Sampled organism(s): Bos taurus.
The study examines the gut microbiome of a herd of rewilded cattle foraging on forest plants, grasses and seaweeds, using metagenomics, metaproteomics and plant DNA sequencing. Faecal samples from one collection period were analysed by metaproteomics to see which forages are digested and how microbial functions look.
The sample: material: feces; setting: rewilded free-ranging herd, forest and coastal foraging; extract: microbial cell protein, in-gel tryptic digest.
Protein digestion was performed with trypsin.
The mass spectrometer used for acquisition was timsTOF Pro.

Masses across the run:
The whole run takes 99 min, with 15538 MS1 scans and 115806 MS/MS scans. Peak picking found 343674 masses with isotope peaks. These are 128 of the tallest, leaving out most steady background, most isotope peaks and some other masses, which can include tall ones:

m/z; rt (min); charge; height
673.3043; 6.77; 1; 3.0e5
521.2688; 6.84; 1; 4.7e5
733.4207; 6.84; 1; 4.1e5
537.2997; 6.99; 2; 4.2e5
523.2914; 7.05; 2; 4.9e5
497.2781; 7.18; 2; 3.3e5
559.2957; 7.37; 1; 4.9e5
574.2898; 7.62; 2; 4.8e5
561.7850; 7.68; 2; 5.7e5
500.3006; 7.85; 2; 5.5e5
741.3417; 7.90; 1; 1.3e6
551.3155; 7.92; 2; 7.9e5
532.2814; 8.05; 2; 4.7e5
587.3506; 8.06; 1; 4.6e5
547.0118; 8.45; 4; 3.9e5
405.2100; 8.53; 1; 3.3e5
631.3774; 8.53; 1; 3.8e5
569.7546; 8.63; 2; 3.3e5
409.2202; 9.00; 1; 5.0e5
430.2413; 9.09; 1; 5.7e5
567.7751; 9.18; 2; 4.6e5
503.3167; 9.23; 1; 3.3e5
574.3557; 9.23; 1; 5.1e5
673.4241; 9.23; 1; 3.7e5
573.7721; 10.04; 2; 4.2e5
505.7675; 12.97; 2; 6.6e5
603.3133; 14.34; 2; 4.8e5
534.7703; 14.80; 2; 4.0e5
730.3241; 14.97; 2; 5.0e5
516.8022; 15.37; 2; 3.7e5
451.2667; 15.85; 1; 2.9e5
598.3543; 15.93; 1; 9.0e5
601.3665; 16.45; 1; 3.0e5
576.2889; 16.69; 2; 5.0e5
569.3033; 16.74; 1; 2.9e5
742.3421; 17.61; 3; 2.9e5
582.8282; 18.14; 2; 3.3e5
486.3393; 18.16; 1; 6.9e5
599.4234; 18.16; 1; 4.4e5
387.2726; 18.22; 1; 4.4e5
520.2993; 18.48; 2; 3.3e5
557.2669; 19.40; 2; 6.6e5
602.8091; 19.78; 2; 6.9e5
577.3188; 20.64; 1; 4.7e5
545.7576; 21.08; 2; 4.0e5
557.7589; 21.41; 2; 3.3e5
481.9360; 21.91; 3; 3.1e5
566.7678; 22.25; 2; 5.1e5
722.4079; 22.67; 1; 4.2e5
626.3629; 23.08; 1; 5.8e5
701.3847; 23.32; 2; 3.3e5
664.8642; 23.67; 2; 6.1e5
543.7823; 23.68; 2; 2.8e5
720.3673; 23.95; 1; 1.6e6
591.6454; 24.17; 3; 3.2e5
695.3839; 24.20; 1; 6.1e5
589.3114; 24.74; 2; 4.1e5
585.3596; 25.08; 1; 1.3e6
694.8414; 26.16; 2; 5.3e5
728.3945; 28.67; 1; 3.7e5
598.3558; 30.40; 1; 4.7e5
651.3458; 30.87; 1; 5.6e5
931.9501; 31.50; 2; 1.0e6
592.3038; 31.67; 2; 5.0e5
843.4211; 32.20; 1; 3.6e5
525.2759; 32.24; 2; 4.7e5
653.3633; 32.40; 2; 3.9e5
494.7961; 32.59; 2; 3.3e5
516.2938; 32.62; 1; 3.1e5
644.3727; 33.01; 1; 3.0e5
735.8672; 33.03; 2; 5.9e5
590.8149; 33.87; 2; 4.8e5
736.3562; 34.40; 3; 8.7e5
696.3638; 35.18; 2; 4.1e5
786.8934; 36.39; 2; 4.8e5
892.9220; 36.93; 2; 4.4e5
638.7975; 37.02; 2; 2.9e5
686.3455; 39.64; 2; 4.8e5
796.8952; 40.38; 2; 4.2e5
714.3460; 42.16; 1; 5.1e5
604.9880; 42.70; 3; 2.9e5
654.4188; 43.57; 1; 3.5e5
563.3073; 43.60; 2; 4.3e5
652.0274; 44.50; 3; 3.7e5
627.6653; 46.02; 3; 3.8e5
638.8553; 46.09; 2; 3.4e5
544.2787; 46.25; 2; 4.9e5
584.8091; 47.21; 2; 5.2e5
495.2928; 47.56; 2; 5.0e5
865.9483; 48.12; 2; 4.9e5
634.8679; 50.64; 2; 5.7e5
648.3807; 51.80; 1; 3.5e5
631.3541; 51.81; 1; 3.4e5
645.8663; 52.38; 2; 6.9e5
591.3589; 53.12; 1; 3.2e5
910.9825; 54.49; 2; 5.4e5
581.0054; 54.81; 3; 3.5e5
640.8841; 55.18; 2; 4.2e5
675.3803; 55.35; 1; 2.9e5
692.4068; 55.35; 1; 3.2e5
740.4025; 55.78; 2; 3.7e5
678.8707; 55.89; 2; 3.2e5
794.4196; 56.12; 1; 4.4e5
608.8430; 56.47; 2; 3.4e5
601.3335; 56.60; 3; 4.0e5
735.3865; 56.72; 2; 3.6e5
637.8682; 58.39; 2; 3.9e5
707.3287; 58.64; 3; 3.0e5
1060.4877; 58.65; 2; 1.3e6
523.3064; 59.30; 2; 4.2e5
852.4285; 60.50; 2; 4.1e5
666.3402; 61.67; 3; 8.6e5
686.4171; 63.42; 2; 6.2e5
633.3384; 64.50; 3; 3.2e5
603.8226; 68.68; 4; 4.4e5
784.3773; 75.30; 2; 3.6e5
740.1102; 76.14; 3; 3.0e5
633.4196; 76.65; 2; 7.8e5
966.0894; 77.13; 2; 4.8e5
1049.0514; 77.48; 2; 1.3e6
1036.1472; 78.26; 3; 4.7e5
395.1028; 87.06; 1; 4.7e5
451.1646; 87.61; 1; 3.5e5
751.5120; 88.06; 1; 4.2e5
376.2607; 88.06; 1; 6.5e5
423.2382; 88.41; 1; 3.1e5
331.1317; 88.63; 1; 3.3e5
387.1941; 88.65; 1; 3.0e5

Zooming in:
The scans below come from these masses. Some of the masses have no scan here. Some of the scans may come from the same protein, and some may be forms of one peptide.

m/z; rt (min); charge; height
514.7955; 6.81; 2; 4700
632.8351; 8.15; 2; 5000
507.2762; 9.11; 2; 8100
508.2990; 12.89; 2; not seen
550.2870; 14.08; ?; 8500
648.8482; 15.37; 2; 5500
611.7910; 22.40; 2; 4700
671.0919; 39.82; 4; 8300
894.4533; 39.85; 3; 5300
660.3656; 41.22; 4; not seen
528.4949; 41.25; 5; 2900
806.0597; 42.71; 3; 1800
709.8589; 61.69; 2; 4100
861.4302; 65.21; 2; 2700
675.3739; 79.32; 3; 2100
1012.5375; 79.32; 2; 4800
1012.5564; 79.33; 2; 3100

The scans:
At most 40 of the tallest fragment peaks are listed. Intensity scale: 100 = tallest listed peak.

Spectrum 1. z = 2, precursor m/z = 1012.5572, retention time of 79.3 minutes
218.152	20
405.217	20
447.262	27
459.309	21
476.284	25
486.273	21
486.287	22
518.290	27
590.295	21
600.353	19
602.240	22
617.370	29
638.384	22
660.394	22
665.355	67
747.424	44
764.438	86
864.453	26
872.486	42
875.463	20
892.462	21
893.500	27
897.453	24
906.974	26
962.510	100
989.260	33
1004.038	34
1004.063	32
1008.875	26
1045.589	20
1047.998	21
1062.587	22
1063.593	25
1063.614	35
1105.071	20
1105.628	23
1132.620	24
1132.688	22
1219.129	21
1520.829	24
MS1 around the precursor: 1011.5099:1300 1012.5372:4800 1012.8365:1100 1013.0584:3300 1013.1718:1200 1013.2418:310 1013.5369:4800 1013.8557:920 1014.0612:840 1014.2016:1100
Assignment: VVGTFLFGAAVSQSLTDLAK (fairly high)
From: Phospholipid phosphatase 2 (PLPP2, Q2HJ61)
Interpreted peaks:
218.152	20	y_2
405.217	20	?
447.262	27	?
459.309	21	?
476.284	25	?
486.273	21	b_5-18
486.287	22	?
518.290	27	?
590.295	21	?
600.353	19	?
602.240	22	?
617.370	29	b_6
638.384	22	?
660.394	22	y_6
665.355	67	?
747.424	44	y_7
764.438	86	b_7
864.453	26	?
872.486	42	?
875.463	20	?
892.462	21	?
893.500	27	?
897.453	24	?
906.974	26	?
962.510	100	y_9
989.260	33	?
1004.038	34	precursor-17^2
1004.063	32	?
1008.875	26	?
1045.589	20	?
1047.998	21	?
1062.587	22	b_11
1063.593	25	b_11 iso1
1063.614	35	?
1105.071	20	?
1105.628	23	?
1132.620	24	y_11
1132.688	22	?
1219.129	21	?
1520.829	24	y_15

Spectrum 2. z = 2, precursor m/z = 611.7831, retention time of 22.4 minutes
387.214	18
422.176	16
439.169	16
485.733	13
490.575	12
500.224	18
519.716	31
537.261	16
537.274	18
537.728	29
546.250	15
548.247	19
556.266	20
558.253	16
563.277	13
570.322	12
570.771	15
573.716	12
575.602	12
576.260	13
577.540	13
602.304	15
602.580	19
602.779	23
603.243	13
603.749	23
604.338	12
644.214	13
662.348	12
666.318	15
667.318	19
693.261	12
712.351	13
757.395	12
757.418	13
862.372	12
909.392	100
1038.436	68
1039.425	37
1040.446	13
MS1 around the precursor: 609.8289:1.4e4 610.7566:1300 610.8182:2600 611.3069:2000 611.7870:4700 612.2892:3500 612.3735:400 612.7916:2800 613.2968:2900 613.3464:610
Assignment: not identified

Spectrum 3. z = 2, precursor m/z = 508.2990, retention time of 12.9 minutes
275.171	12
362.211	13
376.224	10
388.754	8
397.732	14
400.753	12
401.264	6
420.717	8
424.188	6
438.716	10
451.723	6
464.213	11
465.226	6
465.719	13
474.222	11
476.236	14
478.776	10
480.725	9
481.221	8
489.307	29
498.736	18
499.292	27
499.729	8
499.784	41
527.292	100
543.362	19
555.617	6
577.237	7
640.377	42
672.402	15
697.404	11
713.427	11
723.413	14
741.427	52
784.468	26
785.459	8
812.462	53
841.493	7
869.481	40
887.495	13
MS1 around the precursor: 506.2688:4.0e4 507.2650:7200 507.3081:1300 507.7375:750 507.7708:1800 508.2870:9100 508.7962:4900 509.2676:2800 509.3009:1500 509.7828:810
Assignment: RIAADITAGK (high)
From: NK2B (NK2B, A0AAF6DLJ9)
Interpreted peaks:
275.171	12	y_3
362.211	13	b_7-18^2
376.224	10	y_4
388.754	8	?
397.732	14	b_8-18^2
400.753	12	?
401.264	6	?
420.717	8	?
424.188	6	?
438.716	10	?
451.723	6	?
464.213	11	?
465.226	6	?
465.719	13	?
474.222	11	?
476.236	14	?
478.776	10	?
480.725	9	?
481.221	8	?
489.307	29	y_5
498.736	18	?
499.292	27	precursor-18^2
499.729	8	?
499.784	41	precursor-17^2
527.292	100	b_5
543.362	19	?
555.617	6	?
577.237	7	?
640.377	42	b_6
672.402	15	?
697.404	11	?
713.427	11	a_7
723.413	14	b_7-18
741.427	52	b_7
784.468	26	a_8
785.459	8	?
812.462	53	b_8
841.493	7	a_9
869.481	40	b_9
887.495	13	?

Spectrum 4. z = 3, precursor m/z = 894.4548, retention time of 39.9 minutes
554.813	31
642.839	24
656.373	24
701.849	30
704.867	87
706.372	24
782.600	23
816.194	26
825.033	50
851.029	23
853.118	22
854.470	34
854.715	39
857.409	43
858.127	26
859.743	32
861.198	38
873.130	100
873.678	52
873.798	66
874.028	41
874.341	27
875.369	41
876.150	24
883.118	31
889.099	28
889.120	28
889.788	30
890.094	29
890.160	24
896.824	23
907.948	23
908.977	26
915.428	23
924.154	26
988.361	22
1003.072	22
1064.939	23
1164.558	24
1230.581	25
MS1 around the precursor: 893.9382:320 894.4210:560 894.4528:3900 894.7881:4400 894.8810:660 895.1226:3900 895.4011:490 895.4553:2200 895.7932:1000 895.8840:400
Assignment: IIQHLM[Oxidation]DKLGDQPDENTVIEAASK (low)
From: NK2B (NK2B, A0AAF6DLJ9), if the peptide is right
Interpreted peaks:
554.813	31	b_9^2
642.839	24	?
656.373	24	?
701.849	30	?
704.867	87	b_12^2
706.372	24	?
782.600	23	?
816.194	26	?
825.033	50	?
851.029	23	?
853.118	22	?
854.470	34	?
854.715	39	?
857.409	43	?
858.127	26	?
859.743	32	?
861.198	38	?
873.130	100	?
873.678	52	?
873.798	66	?
874.028	41	?
874.341	27	?
875.369	41	?
876.150	24	?
883.118	31	?
889.099	28	?
889.120	28	?
889.788	30	?
890.094	29	?
890.160	24	?
896.824	23	?
907.948	23	y_17^2
908.977	26	?
915.428	23	?
924.154	26	?
988.361	22	?
1003.072	22	?
1064.939	23	?
1164.558	24	?
1230.581	25	?

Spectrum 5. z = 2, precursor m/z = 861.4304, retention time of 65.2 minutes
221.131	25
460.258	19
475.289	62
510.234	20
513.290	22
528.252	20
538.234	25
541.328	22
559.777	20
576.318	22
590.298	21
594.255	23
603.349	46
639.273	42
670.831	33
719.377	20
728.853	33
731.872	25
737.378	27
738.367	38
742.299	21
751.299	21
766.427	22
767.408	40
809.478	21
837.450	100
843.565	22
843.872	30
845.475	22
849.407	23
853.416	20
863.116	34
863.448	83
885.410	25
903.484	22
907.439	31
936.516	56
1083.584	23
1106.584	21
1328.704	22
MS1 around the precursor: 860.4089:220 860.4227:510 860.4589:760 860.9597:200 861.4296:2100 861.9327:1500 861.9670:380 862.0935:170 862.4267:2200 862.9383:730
Assignment: TFFNEFVAYQQLSK (high)
From: Sodium/nucleoside cotransporter (SLC28A3, F1MGR1)
Interpreted peaks:
221.131	25	a_2
460.258	19	?
475.289	62	y_4
510.234	20	b_4
513.290	22	?
528.252	20	?
538.234	25	FFNE internal
541.328	22	?
559.777	20	?
576.318	22	?
590.298	21	?
594.255	23	?
603.349	46	y_5
639.273	42	b_5
670.831	33	?
719.377	20	?
728.853	33	y_12-17^2
731.872	25	?
737.378	27	y_12^2
738.367	38	?
742.299	21	?
751.299	21	?
766.427	22	?
767.408	40	?
809.478	21	?
837.450	100	y_7
843.565	22	?
843.872	30	?
845.475	22	?
849.407	23	?
853.416	20	?
863.116	34	?
863.448	83	?
885.410	25	b_7
903.484	22	?
907.439	31	?
936.516	56	y_8
1083.584	23	y_9
1106.584	21	?
1328.704	22	?

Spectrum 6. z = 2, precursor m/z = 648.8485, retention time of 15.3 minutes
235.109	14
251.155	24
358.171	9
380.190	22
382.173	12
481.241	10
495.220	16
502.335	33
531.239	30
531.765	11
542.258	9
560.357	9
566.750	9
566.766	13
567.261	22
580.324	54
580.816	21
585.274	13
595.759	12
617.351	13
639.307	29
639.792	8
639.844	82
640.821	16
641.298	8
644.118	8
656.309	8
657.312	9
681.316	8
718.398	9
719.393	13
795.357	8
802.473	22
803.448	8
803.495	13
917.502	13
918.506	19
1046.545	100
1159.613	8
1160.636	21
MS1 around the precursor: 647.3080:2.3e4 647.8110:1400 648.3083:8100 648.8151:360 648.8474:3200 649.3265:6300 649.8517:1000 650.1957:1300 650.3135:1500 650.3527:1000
Assignment: HLEN[Deamidated]GKDTLLR (high)
From: BOLA-NC1 protein (BOLA-NC1, Q2TBT0)
Interpreted peaks:
235.109	14	?
251.155	24	b_2
358.171	9	?
380.190	22	b_3
382.173	12	?
481.241	10	?
495.220	16	b_4
502.335	33	y_4
531.239	30	?
531.765	11	?
542.258	9	?
560.357	9	?
566.750	9	?
566.766	13	?
567.261	22	?
580.324	54	y_10^2
580.816	21	?
585.274	13	?
595.759	12	?
617.351	13	y_5
639.307	29	?
639.792	8	?
639.844	82	precursor-18^2
640.821	16	?
641.298	8	?
644.118	8	?
656.309	8	?
657.312	9	?
681.316	8	?
718.398	9	?
719.393	13	?
795.357	8	b_7
802.473	22	y_7
803.448	8	?
803.495	13	?
917.502	13	y_8
918.506	19	?
1046.545	100	y_9
1159.613	8	y_10
1160.636	21	?

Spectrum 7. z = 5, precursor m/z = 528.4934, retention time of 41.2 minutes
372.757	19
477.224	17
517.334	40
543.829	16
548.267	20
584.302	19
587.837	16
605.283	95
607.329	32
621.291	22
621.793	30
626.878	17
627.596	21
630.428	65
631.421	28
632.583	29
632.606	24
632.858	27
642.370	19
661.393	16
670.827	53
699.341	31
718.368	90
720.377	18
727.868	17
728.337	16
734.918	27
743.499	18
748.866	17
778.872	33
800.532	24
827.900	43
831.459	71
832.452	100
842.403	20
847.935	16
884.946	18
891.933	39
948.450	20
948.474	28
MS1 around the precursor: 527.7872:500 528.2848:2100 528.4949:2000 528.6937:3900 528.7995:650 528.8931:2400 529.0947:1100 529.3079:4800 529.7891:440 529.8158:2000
Assignment: IVSRPEELREEDVGTGAGLLEIKK (fairly high)
From: T-complex protein 1 subunit gamma (CCT3, Q3T0K2)
Interpreted peaks:
372.757	19	?
477.224	17	?
517.334	40	y_4
543.829	16	y_11^2
548.267	20	?
584.302	19	?
587.837	16	?
605.283	95	?
607.329	32	?
621.291	22	?
621.793	30	?
626.878	17	?
627.596	21	?
630.428	65	y_5
631.421	28	?
632.583	29	?
632.606	24	?
632.858	27	?
642.370	19	y_13-17^2
661.393	16	?
670.827	53	?
699.341	31	?
718.368	90	b_12-18^2
720.377	18	?
727.868	17	?
728.337	16	?
734.918	27	?
743.499	18	y_6
748.866	17	?
778.872	33	?
800.532	24	y_7
827.900	43	?
831.459	71	b_23^3
832.452	100	?
842.403	20	?
847.935	16	?
884.946	18	?
891.933	39	?
948.450	20	?
948.474	28	b_18^2

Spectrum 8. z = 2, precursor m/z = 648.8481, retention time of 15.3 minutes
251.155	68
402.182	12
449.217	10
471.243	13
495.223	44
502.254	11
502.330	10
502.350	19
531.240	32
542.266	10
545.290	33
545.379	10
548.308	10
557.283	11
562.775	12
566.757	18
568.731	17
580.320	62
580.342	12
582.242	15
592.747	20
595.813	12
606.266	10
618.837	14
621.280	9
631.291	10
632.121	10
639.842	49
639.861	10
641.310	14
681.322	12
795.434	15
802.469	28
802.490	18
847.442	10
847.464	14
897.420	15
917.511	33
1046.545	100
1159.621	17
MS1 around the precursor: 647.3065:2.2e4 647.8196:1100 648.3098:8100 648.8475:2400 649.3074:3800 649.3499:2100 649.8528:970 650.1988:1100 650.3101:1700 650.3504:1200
The same precursor as scan 6 and at about the same time. The peaks in common include scan 6's b_2, b_4, y_4, y_7, y_8, y_9, y_10 and y_10^2.
Assignment: HLEN[Deamidated]GKDTLLR (high)
From: BOLA-NC1 protein (BOLA-NC1, Q2TBT0)
Interpreted peaks:
251.155	68	b_2
402.182	12	?
449.217	10	?
471.243	13	?
495.223	44	b_4
502.254	11	?
502.330	10	y_4
502.350	19	?
531.240	32	?
542.266	10	?
545.290	33	?
545.379	10	?
548.308	10	?
557.283	11	?
562.775	12	?
566.757	18	?
568.731	17	?
580.320	62	y_10^2
580.342	12	?
582.242	15	?
592.747	20	?
595.813	12	?
606.266	10	?
618.837	14	?
621.280	9	?
631.291	10	?
632.121	10	?
639.842	49	precursor-18^2
639.861	10	?
641.310	14	?
681.322	12	?
795.434	15	?
802.469	28	y_7
802.490	18	?
847.442	10	?
847.464	14	?
897.420	15	?
917.511	33	y_8
1046.545	100	y_9
1159.621	17	y_10

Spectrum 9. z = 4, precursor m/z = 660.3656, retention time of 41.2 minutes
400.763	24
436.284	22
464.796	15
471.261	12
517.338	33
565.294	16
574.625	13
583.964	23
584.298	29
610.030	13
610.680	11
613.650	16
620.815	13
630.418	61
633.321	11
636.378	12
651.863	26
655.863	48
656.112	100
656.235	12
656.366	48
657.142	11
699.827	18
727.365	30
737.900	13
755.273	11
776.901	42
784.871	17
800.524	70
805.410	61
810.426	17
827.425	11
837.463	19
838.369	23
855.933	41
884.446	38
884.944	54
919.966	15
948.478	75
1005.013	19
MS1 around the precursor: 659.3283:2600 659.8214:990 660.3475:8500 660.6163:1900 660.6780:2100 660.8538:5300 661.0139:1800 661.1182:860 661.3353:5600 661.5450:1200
Same neutral mass as scan 7, at another charge and at about the same time. Shared peaks include scan 7's b_18^2, y_4, y_5 and y_7.
Assignment: IVSRPEELREEDVGTGAGLLEIKK (fairly high)
From: T-complex protein 1 subunit gamma (CCT3, Q3T0K2)
Interpreted peaks:
400.763	24	y_7^2
436.284	22	y_8^2
464.796	15	y_9^2
471.261	12	?
517.338	33	y_4
565.294	16	?
574.625	13	?
583.964	23	?
584.298	29	?
610.030	13	?
610.680	11	?
613.650	16	b_17^3
620.815	13	?
630.418	61	y_5
633.321	11	?
636.378	12	?
651.863	26	?
655.863	48	precursor-18^4
656.112	100	precursor-17^4
656.235	12	?
656.366	48	precursor-17^4 iso1
657.142	11	?
699.827	18	?
727.365	30	b_12^2
737.900	13	?
755.273	11	?
776.901	42	b_13^2
784.871	17	?
800.524	70	y_7
805.410	61	b_14^2
810.426	17	?
827.425	11	?
837.463	19	?
838.369	23	?
855.933	41	b_15^2
884.446	38	b_16^2
884.944	54	b_16^2 iso1
919.966	15	b_17^2
948.478	75	b_18^2
1005.013	19	b_19^2

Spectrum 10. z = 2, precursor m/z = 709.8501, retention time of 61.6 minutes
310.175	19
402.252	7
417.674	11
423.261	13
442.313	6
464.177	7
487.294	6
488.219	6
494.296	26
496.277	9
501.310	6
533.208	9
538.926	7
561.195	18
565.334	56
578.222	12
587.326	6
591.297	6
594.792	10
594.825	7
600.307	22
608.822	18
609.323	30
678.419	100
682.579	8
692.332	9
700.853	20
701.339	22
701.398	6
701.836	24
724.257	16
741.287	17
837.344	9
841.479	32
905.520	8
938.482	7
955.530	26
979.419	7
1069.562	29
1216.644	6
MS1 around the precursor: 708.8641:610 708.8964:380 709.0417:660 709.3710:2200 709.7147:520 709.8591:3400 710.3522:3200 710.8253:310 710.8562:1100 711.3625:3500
Assignment: SDFNNYLAALYK (high)
From: Phospholipid phosphatase 2 (PLPP2, Q2HJ61)
Interpreted peaks:
310.175	19	y_2
402.252	7	?
417.674	11	?
423.261	13	y_3
442.313	6	?
464.177	7	b_4
487.294	6	?
488.219	6	?
494.296	26	y_4
496.277	9	?
501.310	6	?
533.208	9	?
538.926	7	?
561.195	18	b_5-17
565.334	56	y_5
578.222	12	b_5
587.326	6	?
591.297	6	?
594.792	10	?
594.825	7	?
600.307	22	y_10-17^2
608.822	18	y_10^2
609.323	30	?
678.419	100	y_6
682.579	8	?
692.332	9	?
700.853	20	precursor-18^2
701.339	22	precursor-17^2
701.398	6	?
701.836	24	precursor-17^2 iso1
724.257	16	b_6-17
741.287	17	b_6
837.344	9	b_7-17
841.479	32	y_7
905.520	8	?
938.482	7	y_8-17
955.530	26	y_8
979.419	7	b_9-17
1069.562	29	y_9
1216.644	6	y_10

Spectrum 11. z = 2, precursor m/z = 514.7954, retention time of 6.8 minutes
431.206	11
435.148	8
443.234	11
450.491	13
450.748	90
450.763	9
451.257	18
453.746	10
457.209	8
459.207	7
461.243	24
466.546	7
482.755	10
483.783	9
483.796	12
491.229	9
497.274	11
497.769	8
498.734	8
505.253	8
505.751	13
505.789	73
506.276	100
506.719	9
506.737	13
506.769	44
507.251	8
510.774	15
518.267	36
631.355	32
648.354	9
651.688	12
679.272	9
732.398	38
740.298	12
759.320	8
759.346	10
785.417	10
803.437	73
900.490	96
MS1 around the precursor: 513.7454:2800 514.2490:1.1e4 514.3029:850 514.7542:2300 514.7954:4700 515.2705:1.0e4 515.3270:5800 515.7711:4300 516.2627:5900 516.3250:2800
Assignment: KPATLGANTR (high)
From: glucuronosyltransferase (UGT2A1, F1MW47)
Interpreted peaks:
431.206	11	?
435.148	8	?
443.234	11	y_4-18
450.491	13	?
450.748	90	y_9^2
450.763	9	?
451.257	18	?
453.746	10	?
457.209	8	?
459.207	7	?
461.243	24	y_4
466.546	7	?
482.755	10	?
483.783	9	?
483.796	12	?
491.229	9	?
497.274	11	?
497.769	8	?
498.734	8	?
505.253	8	?
505.751	13	?
505.789	73	precursor-18^2
506.276	100	precursor-17^2
506.719	9	?
506.737	13	?
506.769	44	?
507.251	8	?
510.774	15	?
518.267	36	y_5
631.355	32	y_6
648.354	9	?
651.688	12	?
679.272	9	?
732.398	38	y_7
740.298	12	?
759.320	8	?
759.346	10	?
785.417	10	y_8-18
803.437	73	y_8
900.490	96	y_9

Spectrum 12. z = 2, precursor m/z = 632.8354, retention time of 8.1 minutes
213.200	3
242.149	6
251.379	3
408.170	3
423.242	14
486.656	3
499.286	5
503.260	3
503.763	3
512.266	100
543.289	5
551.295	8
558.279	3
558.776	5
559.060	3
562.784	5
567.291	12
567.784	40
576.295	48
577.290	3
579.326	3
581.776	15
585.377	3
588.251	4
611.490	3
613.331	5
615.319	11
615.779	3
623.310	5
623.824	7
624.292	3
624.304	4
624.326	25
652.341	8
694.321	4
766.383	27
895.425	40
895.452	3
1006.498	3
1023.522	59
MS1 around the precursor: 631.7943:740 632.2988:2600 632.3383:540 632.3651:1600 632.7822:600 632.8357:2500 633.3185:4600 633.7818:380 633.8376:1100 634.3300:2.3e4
Assignment: IQKENTQTFR (high)
From: BOLA-NC1 protein (BOLA-NC1, Q2TBT0)
Interpreted peaks:
213.200	3	?
242.149	6	b_2
251.379	3	?
408.170	3	?
423.242	14	?
486.656	3	?
499.286	5	b_4
503.260	3	y_8-18^2
503.763	3	y_8-18^2 iso1
512.266	100	y_8^2
543.289	5	?
551.295	8	y_4
558.279	3	?
558.776	5	?
559.060	3	?
562.784	5	?
567.291	12	y_9-18^2
567.784	40	y_9-17^2
576.295	48	y_9^2
577.290	3	?
579.326	3	?
581.776	15	?
585.377	3	?
588.251	4	?
611.490	3	?
613.331	5	b_5
615.319	11	?
615.779	3	?
623.310	5	?
623.824	7	precursor-18^2
624.292	3	?
624.304	4	?
624.326	25	precursor-17^2
652.341	8	y_5
694.321	4	?
766.383	27	y_6
895.425	40	y_7
895.452	3	?
1006.498	3	y_8-17
1023.522	59	y_8

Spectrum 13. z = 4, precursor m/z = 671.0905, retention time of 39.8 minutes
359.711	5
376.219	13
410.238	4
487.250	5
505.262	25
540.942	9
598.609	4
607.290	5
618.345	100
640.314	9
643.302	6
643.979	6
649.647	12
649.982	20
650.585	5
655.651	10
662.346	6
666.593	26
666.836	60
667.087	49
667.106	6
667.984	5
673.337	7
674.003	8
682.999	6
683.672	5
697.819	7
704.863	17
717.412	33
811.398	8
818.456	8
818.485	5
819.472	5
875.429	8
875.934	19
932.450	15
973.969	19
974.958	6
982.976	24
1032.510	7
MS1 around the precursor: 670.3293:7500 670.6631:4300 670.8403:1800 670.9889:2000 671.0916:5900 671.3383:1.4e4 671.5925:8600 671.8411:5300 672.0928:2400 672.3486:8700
Assignment: IIQHLM[Oxidation]DKLGDQPDENTVIEAASK (fairly high)
From: NK2B (NK2B, A0AAF6DLJ9)
Interpreted peaks:
359.711	5	?
376.219	13	y_4
410.238	4	?
487.250	5	y_5-18
505.262	25	y_5
540.942	9	b_14^3
598.609	4	?
607.290	5	?
618.345	100	y_6
640.314	9	?
643.302	6	?
643.979	6	y_18^3
649.647	12	?
649.982	20	?
650.585	5	?
655.651	10	b_17^3
662.346	6	?
666.593	26	precursor-18^4
666.836	60	precursor-17^4
667.087	49	precursor-17^4 iso1
667.106	6	?
667.984	5	?
673.337	7	?
674.003	8	?
682.999	6	?
683.672	5	?
697.819	7	?
704.863	17	b_12^2
717.412	33	y_7
811.398	8	?
818.456	8	y_8
818.485	5	?
819.472	5	?
875.429	8	b_15^2
875.934	19	?
932.450	15	b_16^2
973.969	19	b_17-18^2
974.958	6	?
982.976	24	b_17^2
1032.510	7	b_18^2

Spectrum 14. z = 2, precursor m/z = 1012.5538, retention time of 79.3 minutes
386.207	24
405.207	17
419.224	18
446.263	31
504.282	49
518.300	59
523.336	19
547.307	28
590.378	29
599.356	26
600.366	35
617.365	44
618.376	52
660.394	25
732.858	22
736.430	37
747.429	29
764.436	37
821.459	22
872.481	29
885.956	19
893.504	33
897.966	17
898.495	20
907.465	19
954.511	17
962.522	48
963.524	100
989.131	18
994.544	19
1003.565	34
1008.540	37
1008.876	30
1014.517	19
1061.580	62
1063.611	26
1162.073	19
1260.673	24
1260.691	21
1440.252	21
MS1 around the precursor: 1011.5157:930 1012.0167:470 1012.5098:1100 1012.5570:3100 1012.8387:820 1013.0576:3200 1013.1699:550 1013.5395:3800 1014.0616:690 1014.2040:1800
Same precursor as scan 1 and at about the same time. The peaks in common include scan 1's b_6, b_7, y_6, y_7 and y_9.
Assignment: VVGTFLFGAAVSQSLTDLAK (high)
From: Phospholipid phosphatase 2 (PLPP2, Q2HJ61)
Interpreted peaks:
386.207	24	?
405.207	17	?
419.224	18	?
446.263	31	y_4
504.282	49	b_5
518.300	59	?
523.336	19	?
547.307	28	y_5
590.378	29	?
599.356	26	b_6-18
600.366	35	?
617.365	44	b_6
618.376	52	?
660.394	25	y_6
732.858	22	?
736.430	37	?
747.429	29	y_7
764.436	37	b_7
821.459	22	b_8
872.481	29	?
885.956	19	?
893.504	33	?
897.966	17	?
898.495	20	?
907.465	19	?
954.511	17	y_19-17^2
962.522	48	y_9
963.524	100	b_10
989.131	18	?
994.544	19	?
1003.565	34	precursor-18^2
1008.540	37	?
1008.876	30	?
1014.517	19	?
1061.580	62	y_10
1063.611	26	?
1162.073	19	?
1260.673	24	y_13
1260.691	21	?
1440.252	21	?

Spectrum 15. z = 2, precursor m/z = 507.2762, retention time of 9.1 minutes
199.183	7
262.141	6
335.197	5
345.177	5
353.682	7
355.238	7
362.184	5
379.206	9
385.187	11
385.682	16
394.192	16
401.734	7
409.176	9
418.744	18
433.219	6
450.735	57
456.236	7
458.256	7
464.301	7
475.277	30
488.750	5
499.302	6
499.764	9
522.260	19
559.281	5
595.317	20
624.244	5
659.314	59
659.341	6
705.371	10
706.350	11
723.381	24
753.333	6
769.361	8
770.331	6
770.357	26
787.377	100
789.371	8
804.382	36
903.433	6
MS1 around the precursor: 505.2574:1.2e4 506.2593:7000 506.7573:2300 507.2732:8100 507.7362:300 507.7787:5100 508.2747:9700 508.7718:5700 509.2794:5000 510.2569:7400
Assignment: IIQHLM[Oxidation]DK (high)
From: NK2B (NK2B, A0AAF6DLJ9)
Interpreted peaks:
199.183	7	a_2
262.141	6	y_2
335.197	5	?
345.177	5	y_3-64
353.682	7	?
355.238	7	b_3
362.184	5	?
379.206	9	?
385.187	11	y_6-18^2
385.682	16	y_6-17^2
394.192	16	y_6^2
401.734	7	?
409.176	9	y_3
418.744	18	?
433.219	6	?
450.735	57	y_7^2
456.236	7	?
458.256	7	?
464.301	7	?
475.277	30	precursor-64^2
488.750	5	?
499.302	6	?
499.764	9	?
522.260	19	y_4
559.281	5	?
595.317	20	y_5-64
624.244	5	?
659.314	59	y_5
659.341	6	?
705.371	10	?
706.350	11	?
723.381	24	y_6-64
753.333	6	?
769.361	8	y_6-18
770.331	6	?
770.357	26	y_6-17
787.377	100	y_6
789.371	8	?
804.382	36	?
903.433	6	?

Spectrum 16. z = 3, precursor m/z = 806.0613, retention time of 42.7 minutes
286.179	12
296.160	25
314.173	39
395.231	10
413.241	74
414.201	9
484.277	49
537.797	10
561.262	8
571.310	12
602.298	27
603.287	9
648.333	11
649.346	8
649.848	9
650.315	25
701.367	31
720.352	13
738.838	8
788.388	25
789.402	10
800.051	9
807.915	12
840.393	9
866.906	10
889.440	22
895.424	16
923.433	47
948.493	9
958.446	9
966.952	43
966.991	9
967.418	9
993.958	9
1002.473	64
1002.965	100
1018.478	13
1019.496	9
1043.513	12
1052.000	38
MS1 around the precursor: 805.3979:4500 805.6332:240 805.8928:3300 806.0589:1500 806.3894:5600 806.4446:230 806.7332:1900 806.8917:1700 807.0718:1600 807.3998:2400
Assignment: [Acetyl]-ATVVASGGDGKEQGVETSVTYYR (fairly high)
From: Cytochrome b5 type B (CYB5B, A0ABI0P008)
Interpreted peaks:
286.179	12	a_3
296.160	25	b_3-18
314.173	39	b_3
395.231	10	b_4-18
413.241	74	b_4
414.201	9	EQGV internal
484.277	49	b_5
537.797	10	?
561.262	8	?
571.310	12	b_6
602.298	27	y_4
603.287	9	?
648.333	11	?
649.346	8	?
649.848	9	?
650.315	25	b_14^2
701.367	31	y_5
720.352	13	?
738.838	8	?
788.388	25	y_6
789.402	10	?
800.051	9	precursor-18^3
807.915	12	?
840.393	9	?
866.906	10	?
889.440	22	y_7
895.424	16	?
923.433	47	y_17^2
948.493	9	?
958.446	9	y_18-17^2
966.952	43	y_18^2
966.991	9	?
967.418	9	?
993.958	9	y_19-17^2
1002.473	64	y_19^2
1002.965	100	?
1018.478	13	y_8
1019.496	9	?
1043.513	12	?
1052.000	38	y_20^2

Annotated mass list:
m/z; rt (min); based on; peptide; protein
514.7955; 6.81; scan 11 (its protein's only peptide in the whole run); KPATLGANTR; UGT2A1 (rests on one peptide)
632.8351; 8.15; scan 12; IQKENTQTFR; BOLA-NC1
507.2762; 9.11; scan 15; IIQHLM[Oxidation]DK; NK2B
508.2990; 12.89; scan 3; RIAADITAGK; NK2B
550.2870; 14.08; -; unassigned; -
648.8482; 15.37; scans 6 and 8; HLEN[Deamidated]GKDTLLR; BOLA-NC1
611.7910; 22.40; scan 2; unassigned; -
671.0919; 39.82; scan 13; IIQHLM[Oxidation]DKLGDQPDENTVIEAASK; NK2B
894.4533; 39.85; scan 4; IIQHLM[Oxidation]DKLGDQPDENTVIEAASK (uncertain); NK2B, if the peptide is right
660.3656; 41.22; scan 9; IVSRPEELREEDVGTGAGLLEIKK; CCT3
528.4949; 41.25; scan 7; IVSRPEELREEDVGTGAGLLEIKK; CCT3
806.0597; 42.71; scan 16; [Acetyl]-ATVVASGGDGKEQGVETSVTYYR; CYB5B
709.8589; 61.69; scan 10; SDFNNYLAALYK; PLPP2
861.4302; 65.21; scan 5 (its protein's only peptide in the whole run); TFFNEFVAYQQLSK; SLC28A3 (rests on one peptide)
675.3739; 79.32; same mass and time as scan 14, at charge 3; VVGTFLFGAAVSQSLTDLAK; PLPP2
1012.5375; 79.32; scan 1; VVGTFLFGAAVSQSLTDLAK; PLPP2
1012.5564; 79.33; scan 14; VVGTFLFGAAVSQSLTDLAK; PLPP2

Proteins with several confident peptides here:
- Scans 1, 10 and 14: 2 peptides of Phospholipid phosphatase 2 (PLPP2, Q2HJ61). These scans cover residues 86-117 of its 287 residues.
- Scans 3, 13 and 15: 3 peptides of NK2B (NK2B, A0AAF6DLJ9). These scans cover residues 72-95 and 117-126 of its 146 residues. Scan 4 may belong here too.
- Scans 6, 8 and 12: 2 peptides of BOLA-NC1 protein (BOLA-NC1, Q2TBT0). These scans cover residues 87-96 and 192-202 of its 342 residues.